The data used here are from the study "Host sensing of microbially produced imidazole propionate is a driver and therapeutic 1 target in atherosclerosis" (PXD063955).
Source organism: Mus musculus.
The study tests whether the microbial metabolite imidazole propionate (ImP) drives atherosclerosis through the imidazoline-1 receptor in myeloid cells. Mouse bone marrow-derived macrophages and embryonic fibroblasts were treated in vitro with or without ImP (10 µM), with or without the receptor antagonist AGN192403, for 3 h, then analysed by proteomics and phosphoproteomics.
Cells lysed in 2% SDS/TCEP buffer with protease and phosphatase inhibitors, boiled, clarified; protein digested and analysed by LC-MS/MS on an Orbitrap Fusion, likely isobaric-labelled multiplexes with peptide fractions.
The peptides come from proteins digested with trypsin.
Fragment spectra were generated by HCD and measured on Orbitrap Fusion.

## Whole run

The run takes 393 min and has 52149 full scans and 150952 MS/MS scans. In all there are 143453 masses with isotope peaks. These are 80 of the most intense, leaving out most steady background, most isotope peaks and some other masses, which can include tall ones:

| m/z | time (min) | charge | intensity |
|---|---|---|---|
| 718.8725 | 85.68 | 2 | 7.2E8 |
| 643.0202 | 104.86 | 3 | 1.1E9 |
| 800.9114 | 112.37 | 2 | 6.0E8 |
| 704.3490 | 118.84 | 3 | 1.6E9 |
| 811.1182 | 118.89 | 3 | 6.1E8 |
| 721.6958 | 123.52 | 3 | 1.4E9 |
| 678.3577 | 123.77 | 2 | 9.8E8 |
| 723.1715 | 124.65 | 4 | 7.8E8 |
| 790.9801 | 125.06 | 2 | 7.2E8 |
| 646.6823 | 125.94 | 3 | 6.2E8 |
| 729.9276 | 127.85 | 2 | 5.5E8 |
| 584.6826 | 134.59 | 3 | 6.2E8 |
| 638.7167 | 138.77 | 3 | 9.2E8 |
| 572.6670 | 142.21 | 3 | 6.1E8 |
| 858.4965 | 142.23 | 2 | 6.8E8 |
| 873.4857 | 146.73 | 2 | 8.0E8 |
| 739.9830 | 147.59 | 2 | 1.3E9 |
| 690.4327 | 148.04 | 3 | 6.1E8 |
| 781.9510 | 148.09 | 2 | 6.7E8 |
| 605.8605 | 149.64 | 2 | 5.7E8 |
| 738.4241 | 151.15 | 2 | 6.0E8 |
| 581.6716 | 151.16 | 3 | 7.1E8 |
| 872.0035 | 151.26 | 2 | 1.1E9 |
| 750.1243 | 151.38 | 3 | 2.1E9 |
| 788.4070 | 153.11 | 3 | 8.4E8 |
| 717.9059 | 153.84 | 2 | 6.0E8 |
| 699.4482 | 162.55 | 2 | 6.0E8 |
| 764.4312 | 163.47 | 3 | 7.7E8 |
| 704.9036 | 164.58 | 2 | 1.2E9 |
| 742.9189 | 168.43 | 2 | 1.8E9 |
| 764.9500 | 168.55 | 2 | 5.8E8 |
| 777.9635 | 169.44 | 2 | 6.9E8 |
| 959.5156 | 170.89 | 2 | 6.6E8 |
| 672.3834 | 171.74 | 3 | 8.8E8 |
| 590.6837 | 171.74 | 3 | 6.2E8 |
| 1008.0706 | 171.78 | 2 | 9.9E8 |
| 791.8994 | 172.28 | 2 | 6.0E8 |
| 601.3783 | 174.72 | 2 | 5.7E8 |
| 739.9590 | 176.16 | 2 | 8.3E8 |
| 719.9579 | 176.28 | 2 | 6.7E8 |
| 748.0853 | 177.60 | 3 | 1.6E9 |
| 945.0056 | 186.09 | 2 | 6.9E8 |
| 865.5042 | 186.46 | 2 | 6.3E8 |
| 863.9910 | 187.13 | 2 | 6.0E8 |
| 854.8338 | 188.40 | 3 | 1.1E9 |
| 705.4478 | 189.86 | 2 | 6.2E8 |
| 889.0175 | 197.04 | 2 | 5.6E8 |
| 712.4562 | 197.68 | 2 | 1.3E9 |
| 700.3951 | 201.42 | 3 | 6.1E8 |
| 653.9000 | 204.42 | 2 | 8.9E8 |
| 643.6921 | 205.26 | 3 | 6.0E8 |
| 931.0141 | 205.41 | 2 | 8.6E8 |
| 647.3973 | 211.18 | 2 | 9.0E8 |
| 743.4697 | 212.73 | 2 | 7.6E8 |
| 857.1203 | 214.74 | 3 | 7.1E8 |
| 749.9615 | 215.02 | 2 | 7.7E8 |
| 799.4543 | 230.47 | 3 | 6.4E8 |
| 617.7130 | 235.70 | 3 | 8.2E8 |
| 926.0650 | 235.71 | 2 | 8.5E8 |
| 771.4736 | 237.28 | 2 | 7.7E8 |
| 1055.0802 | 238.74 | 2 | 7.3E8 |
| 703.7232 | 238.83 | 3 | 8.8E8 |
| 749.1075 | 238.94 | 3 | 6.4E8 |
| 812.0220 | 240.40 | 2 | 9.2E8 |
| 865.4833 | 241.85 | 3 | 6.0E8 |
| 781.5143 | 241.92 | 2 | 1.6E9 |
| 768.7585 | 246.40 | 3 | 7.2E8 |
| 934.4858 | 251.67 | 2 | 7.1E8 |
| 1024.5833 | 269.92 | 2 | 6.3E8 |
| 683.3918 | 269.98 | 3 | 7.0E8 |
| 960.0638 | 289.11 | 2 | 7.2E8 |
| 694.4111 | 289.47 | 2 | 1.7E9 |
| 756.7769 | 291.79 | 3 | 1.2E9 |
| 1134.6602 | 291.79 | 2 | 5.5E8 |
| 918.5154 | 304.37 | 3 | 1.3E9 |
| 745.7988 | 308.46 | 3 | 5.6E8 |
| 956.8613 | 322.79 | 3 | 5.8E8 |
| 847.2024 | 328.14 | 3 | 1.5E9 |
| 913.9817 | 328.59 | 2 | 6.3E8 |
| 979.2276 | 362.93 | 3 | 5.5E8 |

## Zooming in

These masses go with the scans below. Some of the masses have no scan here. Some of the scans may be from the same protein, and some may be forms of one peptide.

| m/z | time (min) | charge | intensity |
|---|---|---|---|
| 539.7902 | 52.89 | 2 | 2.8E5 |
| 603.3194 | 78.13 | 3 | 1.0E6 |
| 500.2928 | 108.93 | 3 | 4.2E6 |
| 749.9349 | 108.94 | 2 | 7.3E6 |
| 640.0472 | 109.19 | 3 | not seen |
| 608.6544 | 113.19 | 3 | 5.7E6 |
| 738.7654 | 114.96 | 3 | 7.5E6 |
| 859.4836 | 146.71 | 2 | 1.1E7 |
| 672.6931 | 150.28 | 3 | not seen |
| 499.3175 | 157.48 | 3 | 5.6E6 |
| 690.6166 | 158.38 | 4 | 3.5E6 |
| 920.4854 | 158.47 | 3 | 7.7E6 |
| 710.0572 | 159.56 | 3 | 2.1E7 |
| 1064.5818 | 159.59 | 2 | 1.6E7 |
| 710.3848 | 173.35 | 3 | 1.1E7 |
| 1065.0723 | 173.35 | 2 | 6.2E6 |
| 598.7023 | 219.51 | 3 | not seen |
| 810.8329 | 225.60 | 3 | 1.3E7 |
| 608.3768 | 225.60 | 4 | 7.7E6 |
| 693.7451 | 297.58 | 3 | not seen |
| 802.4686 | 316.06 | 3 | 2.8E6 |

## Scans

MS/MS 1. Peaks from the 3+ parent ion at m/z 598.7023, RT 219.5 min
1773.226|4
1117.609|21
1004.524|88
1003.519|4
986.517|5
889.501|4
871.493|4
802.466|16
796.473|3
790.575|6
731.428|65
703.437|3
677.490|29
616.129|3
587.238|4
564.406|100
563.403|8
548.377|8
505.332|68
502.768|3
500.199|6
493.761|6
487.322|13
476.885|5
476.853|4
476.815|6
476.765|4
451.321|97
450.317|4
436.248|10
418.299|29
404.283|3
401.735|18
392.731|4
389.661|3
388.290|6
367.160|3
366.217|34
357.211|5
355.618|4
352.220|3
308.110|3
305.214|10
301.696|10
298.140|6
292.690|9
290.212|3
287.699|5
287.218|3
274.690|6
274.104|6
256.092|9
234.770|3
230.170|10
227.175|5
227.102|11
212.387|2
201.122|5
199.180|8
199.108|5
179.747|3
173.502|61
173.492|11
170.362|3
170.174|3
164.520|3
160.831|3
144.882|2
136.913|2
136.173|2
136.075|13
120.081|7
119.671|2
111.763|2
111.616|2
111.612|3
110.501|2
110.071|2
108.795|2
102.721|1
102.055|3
Labelled peaks: 451.321 (y1), 564.406 (y2), 677.490 (y3), 790.575 (y4), 418.299 (b1), 505.332 (b2), 731.428 (b4), 802.466 (b5), 889.501 (b6), 1004.524 (b7), 1117.609 (b8), 487.322 (b2-H2O), 871.493 (b6-H2O), 986.517 (b7-H2O), 703.437 (a4), 199.108 (internal PE-CO), 199.180 (internal LI-CO), 227.102 (internal PE), 227.175 (internal LI), 256.092 (internal ASD-H2O), 274.104 (internal ASD), 298.140 (internal PEA), 500.199 (internal PEASD), 102.055 (imm(E)), 305.214 (intact tag)
Interpretation: (tmtpro)-LSPEASDLIIK(tmtpro)
Conf.: 99%

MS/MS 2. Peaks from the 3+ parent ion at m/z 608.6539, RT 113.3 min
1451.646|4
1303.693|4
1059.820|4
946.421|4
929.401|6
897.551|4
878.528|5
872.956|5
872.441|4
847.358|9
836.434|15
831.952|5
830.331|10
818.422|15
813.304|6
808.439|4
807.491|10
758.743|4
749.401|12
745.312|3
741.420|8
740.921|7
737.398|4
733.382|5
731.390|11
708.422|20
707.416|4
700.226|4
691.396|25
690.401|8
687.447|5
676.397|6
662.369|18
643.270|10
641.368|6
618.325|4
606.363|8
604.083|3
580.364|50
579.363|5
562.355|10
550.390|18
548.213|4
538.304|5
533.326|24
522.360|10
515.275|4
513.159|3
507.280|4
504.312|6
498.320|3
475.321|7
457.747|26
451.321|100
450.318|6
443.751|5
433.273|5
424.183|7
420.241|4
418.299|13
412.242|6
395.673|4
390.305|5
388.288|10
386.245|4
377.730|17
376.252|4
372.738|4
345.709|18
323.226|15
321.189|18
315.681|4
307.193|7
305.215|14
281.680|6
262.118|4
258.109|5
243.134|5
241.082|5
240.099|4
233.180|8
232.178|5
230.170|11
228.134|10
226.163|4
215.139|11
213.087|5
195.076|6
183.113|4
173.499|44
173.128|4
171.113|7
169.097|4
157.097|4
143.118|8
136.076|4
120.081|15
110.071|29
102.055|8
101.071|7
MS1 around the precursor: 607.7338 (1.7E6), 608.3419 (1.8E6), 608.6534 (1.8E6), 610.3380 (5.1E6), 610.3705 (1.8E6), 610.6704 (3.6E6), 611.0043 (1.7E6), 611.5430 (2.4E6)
Labelled peaks: 451.321 (y1), 226.163 (y1²⁺), 580.364 (y2), 708.422 (y3), 807.491 (y4), 878.528 (y5), 243.134 (b2), 643.270 (b6), 847.358 (b8), 946.421 (b9), 562.355 (y2-H2O), 281.680 (y2-H2O²⁺), 691.396 (y3-NH3), 345.709 (y3-H2O²⁺), 830.331 (b8-NH3), 929.401 (b9-NH3), 215.139 (a2), 228.134 (internal GVA), 101.071 (imm(Q)), 102.055 (imm(E)), 120.081 (imm(F)), 305.215 (intact tag)
Interpretation: IEDGNNFGVAVQEK(tmtpro)
Conf.: 99%

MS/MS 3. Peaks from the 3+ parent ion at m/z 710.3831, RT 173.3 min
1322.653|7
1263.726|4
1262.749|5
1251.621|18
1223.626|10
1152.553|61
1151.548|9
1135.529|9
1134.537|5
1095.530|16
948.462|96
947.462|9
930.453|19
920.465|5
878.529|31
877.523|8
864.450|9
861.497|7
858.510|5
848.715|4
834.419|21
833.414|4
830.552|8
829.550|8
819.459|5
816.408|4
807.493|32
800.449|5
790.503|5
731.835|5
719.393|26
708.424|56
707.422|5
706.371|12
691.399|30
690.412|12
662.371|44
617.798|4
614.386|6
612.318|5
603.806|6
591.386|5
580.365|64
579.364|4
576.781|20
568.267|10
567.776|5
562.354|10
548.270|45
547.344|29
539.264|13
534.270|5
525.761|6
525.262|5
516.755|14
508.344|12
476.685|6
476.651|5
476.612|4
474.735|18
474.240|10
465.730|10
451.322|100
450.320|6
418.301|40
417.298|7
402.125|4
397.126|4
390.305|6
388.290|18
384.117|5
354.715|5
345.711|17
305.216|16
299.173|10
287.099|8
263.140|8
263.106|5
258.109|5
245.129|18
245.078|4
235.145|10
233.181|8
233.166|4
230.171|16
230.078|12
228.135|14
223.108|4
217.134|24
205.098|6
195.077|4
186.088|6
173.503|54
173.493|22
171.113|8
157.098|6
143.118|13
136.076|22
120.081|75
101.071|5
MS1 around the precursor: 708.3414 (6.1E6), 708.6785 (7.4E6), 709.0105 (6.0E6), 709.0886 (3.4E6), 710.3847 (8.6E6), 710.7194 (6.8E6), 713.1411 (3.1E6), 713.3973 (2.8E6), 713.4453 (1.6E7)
Compared with scan 2, this peptide measures about 305.19 Da heavier. Recurring here: scan 2's y1, y2, y3, y4 and y5. Moved by the same mass: that scan's b6 to 948.462, b8 to 1152.553, b9 to 1251.621.
Labelled peaks: 451.322 (y1), 580.365 (y2), 708.424 (y3), 354.715 (y3²⁺), 807.493 (y4), 878.529 (y5), 418.301 (b1), 547.344 (b2), 662.371 (b3), 719.393 (b4), 834.419 (b5), 948.462 (b6), 1095.530 (b7), 1152.553 (b8), 1251.621 (b9), 1322.653 (b10), 562.354 (y2-H2O), 690.412 (y3-H2O), 691.399 (y3-NH3), 345.711 (y3-H2O²⁺), 861.497 (y5-NH3), 816.408 (b5-H2O), 930.453 (b6-H2O), 1134.537 (b8-H2O), 1135.529 (b8-NH3), 390.305 (a1), 920.465 (a6), 1223.626 (a9), 143.118 (internal VA-CO), 157.098 (internal GV), 171.113 (internal VA), 205.098 (internal FG), 228.135 (internal VQ), 230.078 (internal N(deam)N), 245.078 (internal ED), 258.109 (internal QE), 287.099 (internal GN(deam)N), 299.173 (internal AVQ), 402.125 (internal DGN(deam)N), 101.071 (imm(Q)), 120.081 (imm(F)), 305.216 (intact tag)
Interpretation: (tmtpro)-IEDGN(deam)NFGVAVQEK(tmtpro)
Conf.: 95%

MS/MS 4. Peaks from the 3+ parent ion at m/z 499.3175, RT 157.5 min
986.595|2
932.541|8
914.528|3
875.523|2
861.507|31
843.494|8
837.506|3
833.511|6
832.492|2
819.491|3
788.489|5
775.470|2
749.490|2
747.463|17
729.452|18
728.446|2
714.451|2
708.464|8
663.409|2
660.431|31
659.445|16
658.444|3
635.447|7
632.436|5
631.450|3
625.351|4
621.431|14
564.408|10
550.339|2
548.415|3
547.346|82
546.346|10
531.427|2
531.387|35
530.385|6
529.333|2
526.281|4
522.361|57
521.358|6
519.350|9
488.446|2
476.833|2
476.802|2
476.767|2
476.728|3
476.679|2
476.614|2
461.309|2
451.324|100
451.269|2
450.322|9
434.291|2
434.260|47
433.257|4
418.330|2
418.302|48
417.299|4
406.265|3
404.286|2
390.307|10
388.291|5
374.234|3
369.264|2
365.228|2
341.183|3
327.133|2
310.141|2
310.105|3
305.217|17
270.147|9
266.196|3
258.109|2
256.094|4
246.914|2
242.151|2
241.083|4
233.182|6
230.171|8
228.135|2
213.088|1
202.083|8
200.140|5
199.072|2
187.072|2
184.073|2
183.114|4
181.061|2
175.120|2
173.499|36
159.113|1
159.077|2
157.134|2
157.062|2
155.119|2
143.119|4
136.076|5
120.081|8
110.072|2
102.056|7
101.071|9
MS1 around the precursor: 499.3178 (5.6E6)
Labelled peaks: 451.324 (y1), 564.408 (y2), 621.431 (y3), 708.464 (y4), 837.506 (y5), 418.302 (b1), 531.387 (b2), 659.445 (b3), 788.489 (b4), 875.523 (b5), 932.541 (b6), 819.491 (y5-H2O), 914.528 (b6-H2O), 390.307 (a1), 631.450 (a3), 101.071 (imm(Q)), 102.056 (imm(E)), 305.217 (intact tag)
Interpretation: (tmtpro)-ILQESGLK(tmtpro)
Conf.: 50%
Close rivals: (tmtpro)-LIQESGLK(tmtpro) 50%
Mass alone cannot separate the I and L versions.
Another precursor seems to contribute: (tmtpro)-EIISNLAK(tmtpro)/3 at m/z 499.32, with 522.361 (y2), 547.346 (b2), 635.447 (y3), 660.431 (b3), 747.463 (b4), 749.490 (y4), 861.507 (b5)

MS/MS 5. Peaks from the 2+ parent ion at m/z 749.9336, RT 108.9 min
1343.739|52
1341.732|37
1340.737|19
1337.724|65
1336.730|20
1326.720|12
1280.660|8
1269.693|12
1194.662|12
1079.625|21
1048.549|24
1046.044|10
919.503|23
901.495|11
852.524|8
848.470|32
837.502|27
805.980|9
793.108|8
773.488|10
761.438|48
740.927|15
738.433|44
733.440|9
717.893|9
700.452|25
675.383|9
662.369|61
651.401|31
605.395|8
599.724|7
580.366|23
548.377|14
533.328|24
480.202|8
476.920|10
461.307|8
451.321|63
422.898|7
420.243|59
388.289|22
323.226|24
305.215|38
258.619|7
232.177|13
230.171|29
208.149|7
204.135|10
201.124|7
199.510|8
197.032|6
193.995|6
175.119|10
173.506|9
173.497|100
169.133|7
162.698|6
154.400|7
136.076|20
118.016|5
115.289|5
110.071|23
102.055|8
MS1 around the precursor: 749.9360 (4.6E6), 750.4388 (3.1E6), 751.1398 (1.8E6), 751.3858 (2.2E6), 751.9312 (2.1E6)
Labelled peaks: 451.321 (y1), 580.366 (y2), 651.401 (y3), 738.433 (y4), 837.502 (y5), 1079.625 (y7), 420.243 (b1), 533.328 (b2), 662.369 (b3), 761.438 (b4), 848.470 (b5), 919.503 (b6), 1048.549 (b7), 901.495 (b6-H2O), 733.440 (a4), 740.927 (p-H2O²⁺), 102.055 (imm(E)), 305.215 (intact tag)
Interpretation: (tmtpro)-DLEVSAEK(tmtpro)
Conf.: 99%

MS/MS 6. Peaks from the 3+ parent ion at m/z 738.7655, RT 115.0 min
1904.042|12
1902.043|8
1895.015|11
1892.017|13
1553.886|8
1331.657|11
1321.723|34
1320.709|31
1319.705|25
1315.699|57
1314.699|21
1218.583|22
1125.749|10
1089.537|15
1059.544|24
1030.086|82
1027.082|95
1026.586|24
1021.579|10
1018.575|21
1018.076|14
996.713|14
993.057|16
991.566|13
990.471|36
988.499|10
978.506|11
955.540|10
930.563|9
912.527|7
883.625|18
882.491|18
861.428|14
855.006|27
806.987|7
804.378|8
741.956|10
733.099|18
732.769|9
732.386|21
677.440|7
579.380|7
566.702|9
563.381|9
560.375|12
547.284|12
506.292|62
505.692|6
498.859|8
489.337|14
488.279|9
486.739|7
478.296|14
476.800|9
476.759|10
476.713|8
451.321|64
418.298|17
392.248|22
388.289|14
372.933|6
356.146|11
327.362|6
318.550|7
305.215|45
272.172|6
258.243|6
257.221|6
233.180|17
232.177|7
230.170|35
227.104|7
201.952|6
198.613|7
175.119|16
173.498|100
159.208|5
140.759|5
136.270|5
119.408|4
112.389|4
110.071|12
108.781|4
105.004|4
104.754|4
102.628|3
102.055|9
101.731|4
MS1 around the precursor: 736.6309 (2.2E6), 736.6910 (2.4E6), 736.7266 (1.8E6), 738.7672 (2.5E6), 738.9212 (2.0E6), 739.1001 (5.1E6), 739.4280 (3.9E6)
Labelled peaks: 451.321 (y1), 883.625 (y2), 996.713 (y3), 498.859 (y3²⁺), 1125.749 (y4), 563.381 (y4²⁺), 677.440 (y6²⁺), 741.956 (y7²⁺), 855.006 (y9²⁺), 392.248 (b1), 506.292 (b2), 732.386 (b4), 861.428 (b5), 990.471 (b6), 1089.537 (b7), 1218.583 (b8), 1331.657 (b9), 882.491 (b10²⁺), 488.279 (b2-H2O), 478.296 (a2), 732.769 (p-H2O³⁺), 733.099 (p-NH3³⁺), 356.146 (internal PEE), 102.055 (imm(E)), 305.215 (intact tag)
Interpretation: (tmtpro)-SNPEEEVELK(tmtpro)K(tmtpro)
Conf.: 99%
Another precursor seems to contribute: (tmtpro)-LAAIQESGVER/2 at m/z 738.92, with 175.119 (y1), 489.337 (b2), 547.284 (y5), 560.375 (b3), 930.563 (b6), 1059.544 (y10)

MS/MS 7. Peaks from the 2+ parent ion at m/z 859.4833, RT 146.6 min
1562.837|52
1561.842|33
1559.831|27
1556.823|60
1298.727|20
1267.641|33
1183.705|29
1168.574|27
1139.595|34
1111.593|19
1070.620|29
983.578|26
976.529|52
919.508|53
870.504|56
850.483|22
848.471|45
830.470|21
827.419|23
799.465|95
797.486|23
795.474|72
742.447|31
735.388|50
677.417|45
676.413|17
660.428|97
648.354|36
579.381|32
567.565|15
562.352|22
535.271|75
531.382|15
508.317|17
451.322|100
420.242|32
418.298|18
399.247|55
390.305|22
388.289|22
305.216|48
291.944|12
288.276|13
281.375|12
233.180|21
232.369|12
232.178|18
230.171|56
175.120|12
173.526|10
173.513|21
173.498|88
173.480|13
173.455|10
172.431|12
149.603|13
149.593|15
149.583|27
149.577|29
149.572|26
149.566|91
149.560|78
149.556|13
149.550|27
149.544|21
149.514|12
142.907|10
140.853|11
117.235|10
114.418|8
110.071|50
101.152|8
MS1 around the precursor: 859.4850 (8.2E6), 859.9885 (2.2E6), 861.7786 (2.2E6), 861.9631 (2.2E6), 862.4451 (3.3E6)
Labelled peaks: 451.322 (y1), 579.381 (y2), 742.447 (y3), 799.465 (y4), 870.504 (y5), 1070.620 (y7), 1183.705 (y8), 1298.727 (y9), 420.242 (b1), 535.271 (b2), 648.354 (b3), 735.388 (b4), 848.471 (b5), 919.508 (b6), 976.529 (b7), 1139.595 (b8), 562.352 (y2-NH3), 1111.593 (a8), 850.483 (p-H2O²⁺), 305.216 (intact tag)
Interpretation: (tmtpro)-DDLSLAGYQK(tmtpro)
Conf.: 99%

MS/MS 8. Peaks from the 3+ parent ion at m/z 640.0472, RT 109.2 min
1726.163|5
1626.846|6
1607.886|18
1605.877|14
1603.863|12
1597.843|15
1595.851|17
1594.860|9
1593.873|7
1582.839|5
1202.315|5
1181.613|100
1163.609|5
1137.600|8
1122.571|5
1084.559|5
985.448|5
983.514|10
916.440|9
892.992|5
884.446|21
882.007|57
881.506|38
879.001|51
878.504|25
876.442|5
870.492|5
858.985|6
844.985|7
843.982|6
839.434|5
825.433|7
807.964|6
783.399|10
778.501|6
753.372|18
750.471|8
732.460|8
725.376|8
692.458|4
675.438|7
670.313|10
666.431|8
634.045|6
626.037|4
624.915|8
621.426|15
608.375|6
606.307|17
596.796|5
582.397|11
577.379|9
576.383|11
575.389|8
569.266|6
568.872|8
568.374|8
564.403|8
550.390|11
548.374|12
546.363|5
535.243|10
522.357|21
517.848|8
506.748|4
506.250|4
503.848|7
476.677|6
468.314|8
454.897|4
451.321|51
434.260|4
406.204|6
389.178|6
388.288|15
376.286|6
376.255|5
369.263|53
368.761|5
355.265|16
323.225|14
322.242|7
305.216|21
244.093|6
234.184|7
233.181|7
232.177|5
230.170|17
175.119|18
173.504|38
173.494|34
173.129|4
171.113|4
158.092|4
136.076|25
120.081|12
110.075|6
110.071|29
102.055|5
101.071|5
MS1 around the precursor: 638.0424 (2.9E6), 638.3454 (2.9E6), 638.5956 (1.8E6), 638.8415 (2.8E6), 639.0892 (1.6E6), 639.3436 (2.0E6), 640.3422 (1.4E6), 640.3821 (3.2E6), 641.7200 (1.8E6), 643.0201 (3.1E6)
Labelled peaks: 175.119 (y1), 406.204 (y4), 569.266 (y5), 670.313 (y6), 783.399 (y7), 884.446 (y8), 983.514 (y9), 1084.559 (y10), 1181.613 (y11), 369.263 (b1²⁺), 468.314 (b3²⁺), 517.848 (b4²⁺), 568.374 (b5²⁺), 624.915 (b6²⁺), 675.438 (b7²⁺), 158.092 (y1-NH3), 389.178 (y4-NH3), 1163.609 (y11-H2O), 666.431 (b7-H2O²⁺), 634.045 (p-H2O³⁺), 136.076 (imm(Y)), 305.216 (intact tag), 568.872 (b5²⁺ isotope)
Interpretation: (tmtpro)-K(tmtpro)PTVTLTYGSSR
Conf.: 99%

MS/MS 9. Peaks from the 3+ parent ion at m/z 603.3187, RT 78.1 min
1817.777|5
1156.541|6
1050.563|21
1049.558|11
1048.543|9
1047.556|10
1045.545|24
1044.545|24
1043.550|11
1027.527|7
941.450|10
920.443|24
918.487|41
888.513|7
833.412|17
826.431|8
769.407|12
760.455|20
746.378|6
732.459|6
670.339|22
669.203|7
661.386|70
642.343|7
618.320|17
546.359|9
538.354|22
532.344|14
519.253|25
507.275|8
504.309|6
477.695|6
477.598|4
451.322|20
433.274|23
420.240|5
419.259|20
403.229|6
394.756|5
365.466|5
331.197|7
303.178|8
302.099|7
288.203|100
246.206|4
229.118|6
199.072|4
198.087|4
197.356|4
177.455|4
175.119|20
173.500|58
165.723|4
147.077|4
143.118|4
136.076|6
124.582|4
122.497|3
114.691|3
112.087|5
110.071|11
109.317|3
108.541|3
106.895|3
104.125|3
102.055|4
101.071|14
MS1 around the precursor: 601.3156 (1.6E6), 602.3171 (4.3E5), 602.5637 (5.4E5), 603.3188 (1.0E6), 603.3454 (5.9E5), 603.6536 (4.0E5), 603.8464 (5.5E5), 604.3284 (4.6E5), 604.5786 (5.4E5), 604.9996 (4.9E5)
Labelled peaks: 175.119 (y1), 303.178 (y3), 519.253 (y5), 618.320 (y6), 746.378 (y7), 833.412 (y8), 920.443 (y9), 433.274 (b1), 546.359 (b2), 661.386 (b3), 760.455 (b4), 888.513 (b5), 1045.545 (b7-NH3), 732.459 (a4), 101.071 (imm(Q)), 102.055 (imm(E)), 112.087 (imm(R-NH3))
Interpretation: (tmtpro)-QLDVQSSQVSEAGR
Conf.: 99%

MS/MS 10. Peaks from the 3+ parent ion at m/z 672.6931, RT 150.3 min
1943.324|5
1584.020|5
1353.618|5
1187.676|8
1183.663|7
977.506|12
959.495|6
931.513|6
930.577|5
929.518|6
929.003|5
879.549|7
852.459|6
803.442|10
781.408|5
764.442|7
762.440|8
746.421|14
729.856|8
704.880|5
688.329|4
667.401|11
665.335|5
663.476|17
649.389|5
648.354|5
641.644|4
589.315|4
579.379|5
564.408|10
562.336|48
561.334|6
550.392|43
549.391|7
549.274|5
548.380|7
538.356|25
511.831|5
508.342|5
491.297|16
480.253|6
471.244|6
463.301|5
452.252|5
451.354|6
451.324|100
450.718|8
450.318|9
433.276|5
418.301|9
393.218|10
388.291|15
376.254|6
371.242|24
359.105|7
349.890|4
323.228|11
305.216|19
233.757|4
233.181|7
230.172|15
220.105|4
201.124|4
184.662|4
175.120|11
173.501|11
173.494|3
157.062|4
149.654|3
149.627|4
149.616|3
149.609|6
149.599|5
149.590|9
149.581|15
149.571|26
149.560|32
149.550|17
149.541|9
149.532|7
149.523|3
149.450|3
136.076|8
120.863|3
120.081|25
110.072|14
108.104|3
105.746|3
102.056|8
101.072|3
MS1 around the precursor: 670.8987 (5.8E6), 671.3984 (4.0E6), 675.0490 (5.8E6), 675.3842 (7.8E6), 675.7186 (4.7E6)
Labelled peaks: 451.324 (y1), 550.392 (y2), 663.476 (y3), 879.549 (y5), 491.297 (b1), 562.336 (b2), 746.421 (b4), 803.442 (b5), 977.506 (b7), 1353.618 (b10), 959.495 (b7-H2O), 463.301 (a1), 102.056 (imm(E)), 305.216 (intact tag)
Interpretation: (tmtpro)-WAPSGSSC(cam)SELVK(tmtpro)
Conf.: 99%

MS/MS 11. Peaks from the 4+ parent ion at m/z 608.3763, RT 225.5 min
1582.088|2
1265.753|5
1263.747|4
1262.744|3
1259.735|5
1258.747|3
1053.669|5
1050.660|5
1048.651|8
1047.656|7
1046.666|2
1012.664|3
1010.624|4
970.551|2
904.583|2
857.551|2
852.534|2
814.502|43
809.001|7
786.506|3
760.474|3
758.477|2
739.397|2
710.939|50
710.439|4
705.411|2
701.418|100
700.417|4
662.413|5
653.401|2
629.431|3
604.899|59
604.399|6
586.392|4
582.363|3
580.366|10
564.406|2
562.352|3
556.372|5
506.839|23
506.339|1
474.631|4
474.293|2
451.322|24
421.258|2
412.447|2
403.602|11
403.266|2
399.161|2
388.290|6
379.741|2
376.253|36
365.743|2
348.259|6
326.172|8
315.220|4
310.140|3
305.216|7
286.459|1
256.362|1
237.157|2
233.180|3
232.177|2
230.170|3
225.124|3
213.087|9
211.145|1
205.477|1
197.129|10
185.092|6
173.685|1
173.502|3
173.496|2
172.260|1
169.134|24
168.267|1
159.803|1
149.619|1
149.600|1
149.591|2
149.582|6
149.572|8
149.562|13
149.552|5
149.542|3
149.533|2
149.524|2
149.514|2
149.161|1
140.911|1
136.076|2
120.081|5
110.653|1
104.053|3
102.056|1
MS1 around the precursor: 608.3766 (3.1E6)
Labelled peaks: 451.322 (y1), 580.366 (y2), 1012.664 (y3), 506.839 (y3²⁺), 556.372 (y4²⁺), 604.899 (y5²⁺), 403.602 (y5³⁺), 662.413 (y6²⁺), 710.939 (y7²⁺), 474.293 (y7³⁺), 760.474 (y8²⁺), 809.001 (y9²⁺), 653.401 (y12³⁺), 376.253 (b1), 586.392 (b3), 701.418 (b4), 814.502 (b5), 1010.624 (b7), 562.352 (y2-H2O), 348.259 (a1), 786.506 (a5), 169.134 (internal PV-CO), 185.092 (internal PD-CO), 197.129 (internal PV), 211.145 (internal PL), 213.087 (internal PD), 310.140 (internal PDP), 326.172 (internal PLD), 629.431 (internal PVK(tmtpro)), 758.477 (internal PVK(tmtpro)E), 970.551 (internal PDPVK(tmtpro)E), 102.056 (imm(E)), 305.216 (intact tag)
Interpretation: (tmtpro)-APLDIPVPDPVK(tmtpro)EK(tmtpro)
Conf.: 99%

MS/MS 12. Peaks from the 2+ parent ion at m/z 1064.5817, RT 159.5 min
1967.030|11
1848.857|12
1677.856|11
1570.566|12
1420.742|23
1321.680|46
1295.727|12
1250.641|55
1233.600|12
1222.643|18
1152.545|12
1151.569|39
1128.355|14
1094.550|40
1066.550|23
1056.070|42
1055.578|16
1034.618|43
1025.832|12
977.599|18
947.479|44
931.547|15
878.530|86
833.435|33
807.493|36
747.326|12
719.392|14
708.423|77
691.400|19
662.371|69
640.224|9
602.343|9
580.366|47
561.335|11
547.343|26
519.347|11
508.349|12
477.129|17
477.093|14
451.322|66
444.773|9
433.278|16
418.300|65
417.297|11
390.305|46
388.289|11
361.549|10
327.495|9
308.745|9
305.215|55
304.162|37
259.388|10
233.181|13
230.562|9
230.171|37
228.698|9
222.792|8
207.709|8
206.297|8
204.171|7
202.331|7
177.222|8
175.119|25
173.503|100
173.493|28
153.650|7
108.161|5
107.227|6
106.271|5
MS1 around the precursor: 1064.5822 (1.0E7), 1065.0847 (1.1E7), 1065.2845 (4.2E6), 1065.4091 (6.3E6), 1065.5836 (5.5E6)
Relative to scan 2, this peptide measures about 304.21 Da heavier. Recurring here: scan 2's y1, y2, y3, y4 and y5. Shifted by that mass: that scan's b2 to 547.343, b6 to 947.479, b8 to 1151.569, b9 to 1250.641.
Labelled peaks: 451.322 (y1), 580.366 (y2), 708.423 (y3), 807.493 (y4), 878.530 (y5), 977.599 (y6), 1034.618 (y7), 1295.727 (y9), 418.300 (b1), 547.343 (b2), 662.371 (b3), 719.392 (b4), 833.435 (b5), 947.479 (b6), 1094.550 (b7), 1151.569 (b8), 1250.641 (b9), 1321.680 (b10), 1420.742 (b11), 1677.856 (b13), 691.400 (y3-NH3), 390.305 (a1), 519.347 (a2), 1066.550 (a7), 1222.643 (a9), 1055.578 (p-H2O²⁺), 1056.070 (p-NH3²⁺), 305.215 (intact tag)
Interpretation: (tmtpro)-IEDGNNFGVAVQEK(tmtpro)
Conf.: 99%

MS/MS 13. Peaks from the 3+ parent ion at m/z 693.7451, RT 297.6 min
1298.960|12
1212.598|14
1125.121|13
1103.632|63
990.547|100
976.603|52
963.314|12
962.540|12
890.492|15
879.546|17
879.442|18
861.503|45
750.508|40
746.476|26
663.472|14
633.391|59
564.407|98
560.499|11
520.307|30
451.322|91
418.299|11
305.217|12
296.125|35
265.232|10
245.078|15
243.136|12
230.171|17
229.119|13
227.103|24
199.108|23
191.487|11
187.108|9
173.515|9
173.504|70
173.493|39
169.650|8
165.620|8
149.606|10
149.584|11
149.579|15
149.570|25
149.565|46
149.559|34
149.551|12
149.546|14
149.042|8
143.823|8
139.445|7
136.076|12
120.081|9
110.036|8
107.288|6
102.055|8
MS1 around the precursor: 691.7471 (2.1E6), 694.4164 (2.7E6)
Labelled peaks: 451.322 (y1), 564.407 (y2), 663.472 (y3), 750.508 (y4), 879.546 (y5), 976.603 (y6), 520.307 (b2), 633.391 (b3), 746.476 (b4), 861.503 (b5), 990.547 (b6), 1103.632 (b7), 187.108 (internal SV), 199.108 (internal PE-CO), 227.103 (internal PE), 229.119 (internal LD), 243.136 (internal EL), 245.078 (internal DE), 102.055 (imm(E)), 305.217 (intact tag)
Interpretation: (tmtpro)-TNLLDELPESVLK(tmtpro)
Conf.: 99%

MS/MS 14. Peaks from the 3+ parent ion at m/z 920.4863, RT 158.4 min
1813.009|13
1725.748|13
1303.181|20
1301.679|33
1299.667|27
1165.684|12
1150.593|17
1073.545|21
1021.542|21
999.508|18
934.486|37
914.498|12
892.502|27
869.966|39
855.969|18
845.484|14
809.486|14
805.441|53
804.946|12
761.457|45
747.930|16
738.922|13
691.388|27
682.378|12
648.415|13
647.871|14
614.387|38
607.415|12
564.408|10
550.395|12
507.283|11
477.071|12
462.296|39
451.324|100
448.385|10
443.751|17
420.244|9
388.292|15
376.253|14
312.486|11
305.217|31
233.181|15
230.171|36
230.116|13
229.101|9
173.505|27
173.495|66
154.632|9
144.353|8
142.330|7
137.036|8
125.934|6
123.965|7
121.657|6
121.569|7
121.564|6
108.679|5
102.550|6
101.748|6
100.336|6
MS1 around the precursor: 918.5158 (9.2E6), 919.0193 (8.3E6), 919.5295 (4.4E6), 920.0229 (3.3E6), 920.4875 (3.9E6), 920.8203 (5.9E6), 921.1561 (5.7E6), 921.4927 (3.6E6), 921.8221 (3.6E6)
Labelled peaks: 451.324 (y1), 614.387 (y2), 761.457 (y3), 892.502 (y4), 1021.542 (y5), 1150.593 (y6), 376.253 (b1), 462.296 (b3²⁺), 1165.684 (b5), 647.871 (b6²⁺), 691.388 (b7²⁺), 747.930 (b8²⁺), 805.441 (b9²⁺), 869.966 (b10²⁺), 934.486 (b11²⁺), 1073.545 (b13²⁺), 682.378 (b7-H2O²⁺), 738.922 (b8-H2O²⁺), 305.217 (intact tag)
Interpretation: (tmtpro)-AK(tmtpro)DQNESLDEEMFYK(tmtpro)
Conf.: 99%

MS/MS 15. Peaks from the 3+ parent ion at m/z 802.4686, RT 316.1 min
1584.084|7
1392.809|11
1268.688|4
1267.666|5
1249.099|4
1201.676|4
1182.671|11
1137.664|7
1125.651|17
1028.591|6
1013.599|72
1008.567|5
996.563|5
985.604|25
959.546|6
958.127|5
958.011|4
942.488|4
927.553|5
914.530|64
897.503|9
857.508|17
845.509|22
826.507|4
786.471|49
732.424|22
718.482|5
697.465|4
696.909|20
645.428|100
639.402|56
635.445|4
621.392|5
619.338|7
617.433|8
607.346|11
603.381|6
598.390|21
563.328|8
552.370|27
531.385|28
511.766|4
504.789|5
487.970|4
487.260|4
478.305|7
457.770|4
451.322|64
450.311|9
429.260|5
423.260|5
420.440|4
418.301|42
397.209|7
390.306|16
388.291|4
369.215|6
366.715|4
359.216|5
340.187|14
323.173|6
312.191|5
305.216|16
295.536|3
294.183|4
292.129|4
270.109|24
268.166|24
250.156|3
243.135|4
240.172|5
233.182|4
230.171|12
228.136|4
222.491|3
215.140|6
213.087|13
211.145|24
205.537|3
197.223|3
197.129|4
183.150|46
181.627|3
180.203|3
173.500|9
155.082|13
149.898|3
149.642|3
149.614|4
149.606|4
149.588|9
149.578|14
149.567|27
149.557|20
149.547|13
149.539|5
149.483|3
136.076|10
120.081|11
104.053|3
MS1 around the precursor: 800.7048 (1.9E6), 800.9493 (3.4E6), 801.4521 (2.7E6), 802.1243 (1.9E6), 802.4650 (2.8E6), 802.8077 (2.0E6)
Labelled peaks: 451.322 (y1), 552.370 (y2), 639.402 (y3), 786.471 (y4), 1028.591 (y6), 1125.651 (y7), 563.328 (y7²⁺), 1182.671 (y8), 1392.809 (y10), 696.909 (y10²⁺), 418.301 (b1), 531.385 (b2), 645.428 (b3), 857.508 (b5), 914.530 (b6), 1013.599 (b7), 621.392 (y3-H2O), 897.503 (b6-NH3), 996.563 (b7-NH3), 390.306 (a1), 617.433 (a3), 985.604 (a7), 155.082 (internal GP), 183.150 (internal PL-CO), 197.129 (internal VP), 211.145 (internal PL), 213.087 (internal PD), 215.140 (internal LE-CO), 228.136 (internal LN), 243.135 (internal LE), 268.166 (internal PLG), 270.109 (internal PDG), 340.187 (internal PLE), 397.209 (internal GPLE), 478.305 (internal PLGPL), 487.260 (internal PLEF), 607.346 (internal PLGPLE), 120.081 (imm(F)), 305.216 (intact tag)
Interpretation: (tmtpro)-ILNPDGVPLGPLEFSTK(tmtpro)
Conf.: 99%

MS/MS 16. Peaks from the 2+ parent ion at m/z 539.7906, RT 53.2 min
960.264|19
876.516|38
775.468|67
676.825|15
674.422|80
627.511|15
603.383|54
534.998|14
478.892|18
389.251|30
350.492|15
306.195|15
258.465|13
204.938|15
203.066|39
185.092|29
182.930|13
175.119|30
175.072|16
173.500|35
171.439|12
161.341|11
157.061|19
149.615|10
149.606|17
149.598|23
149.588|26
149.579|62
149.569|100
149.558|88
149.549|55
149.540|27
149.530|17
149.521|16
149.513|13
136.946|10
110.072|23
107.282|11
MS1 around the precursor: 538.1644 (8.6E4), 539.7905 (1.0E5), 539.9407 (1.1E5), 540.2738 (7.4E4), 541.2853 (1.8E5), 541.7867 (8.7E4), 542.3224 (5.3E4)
Labelled peaks: none
Interpretation: no peptide assigned

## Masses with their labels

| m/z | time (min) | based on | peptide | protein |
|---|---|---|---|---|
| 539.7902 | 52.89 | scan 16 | no label | - |
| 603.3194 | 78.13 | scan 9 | (tmtpro)-QLDVQSSQVSEAGR | Zc3h14 |
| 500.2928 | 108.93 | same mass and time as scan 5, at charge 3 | (tmtpro)-DLEVSAEK(tmtpro) | Bag1 |
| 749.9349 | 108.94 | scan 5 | (tmtpro)-DLEVSAEK(tmtpro) | Bag1 |
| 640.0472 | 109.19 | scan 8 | (tmtpro)-K(tmtpro)PTVTLTYGSSR | Zc3h14 |
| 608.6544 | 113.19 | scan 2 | IEDGNNFGVAVQEK(tmtpro) | Psme1 |
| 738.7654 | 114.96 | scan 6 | (tmtpro)-SNPEEEVELK(tmtpro)K(tmtpro) | Bag1 |
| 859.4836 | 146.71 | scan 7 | (tmtpro)-DDLSLAGYQK(tmtpro) | Twf2 |
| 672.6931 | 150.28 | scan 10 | (tmtpro)-WAPSGSSC(cam)SELVK(tmtpro) | Vrk2 |
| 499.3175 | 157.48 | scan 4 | (tmtpro)-ILQESGLK(tmtpro) (I or L uncertain) | Blvrb |
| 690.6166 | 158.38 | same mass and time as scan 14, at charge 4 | (tmtpro)-AK(tmtpro)DQNESLDEEMFYK(tmtpro) | Fermt2 |
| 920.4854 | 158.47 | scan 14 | (tmtpro)-AK(tmtpro)DQNESLDEEMFYK(tmtpro) | Fermt2 |
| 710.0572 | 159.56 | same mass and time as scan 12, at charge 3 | (tmtpro)-IEDGNNFGVAVQEK(tmtpro) | Psme1 |
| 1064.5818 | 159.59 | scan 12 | (tmtpro)-IEDGNNFGVAVQEK(tmtpro) | Psme1 |
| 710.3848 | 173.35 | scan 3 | (tmtpro)-IEDGN(deam)NFGVAVQEK(tmtpro) | Psme1 |
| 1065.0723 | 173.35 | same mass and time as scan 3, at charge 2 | (tmtpro)-IEDGN(deam)NFGVAVQEK(tmtpro) | Psme1 |
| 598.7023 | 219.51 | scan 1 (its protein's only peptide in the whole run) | (tmtpro)-LSPEASDLIIK(tmtpro) | Lats1 (rests on one peptide) |
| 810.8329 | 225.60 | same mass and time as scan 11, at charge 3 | (tmtpro)-APLDIPVPDPVK(tmtpro)EK(tmtpro) | Psme1 |
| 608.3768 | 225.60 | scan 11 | (tmtpro)-APLDIPVPDPVK(tmtpro)EK(tmtpro) | Psme1 |
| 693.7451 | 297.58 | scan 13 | (tmtpro)-TNLLDELPESVLK(tmtpro) | Vrk2 |
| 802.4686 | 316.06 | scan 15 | (tmtpro)-ILNPDGVPLGPLEFSTK(tmtpro) | Vrk2 |

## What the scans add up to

- Scans 2, 3, 11 and 12: 2 peptides of Proteasome activator complex subunit 1 (Psme1, P97371). These scans cover residues 59-72 and 142-155 of its 249 residues.
- Scans 5 and 6: 2 peptides of BAG family molecular chaperone regulator 1 (Bag1, Q60739). These scans cover residues 232-242 and 245-252 of its 355 residues.
- Scans 8 and 9: 2 peptides of Zinc finger CCCH domain-containing protein 14 (Zc3h14, Q8BJ05). These scans cover residues 198-209 and 246-259 of its 735 residues.
- Scans 10, 13 and 15: 3 peptides of Serine/threonine-protein kinase VRK2 (Vrk2, Q8BN21). These scans cover residues 265-290 and 312-328 of its 503 residues.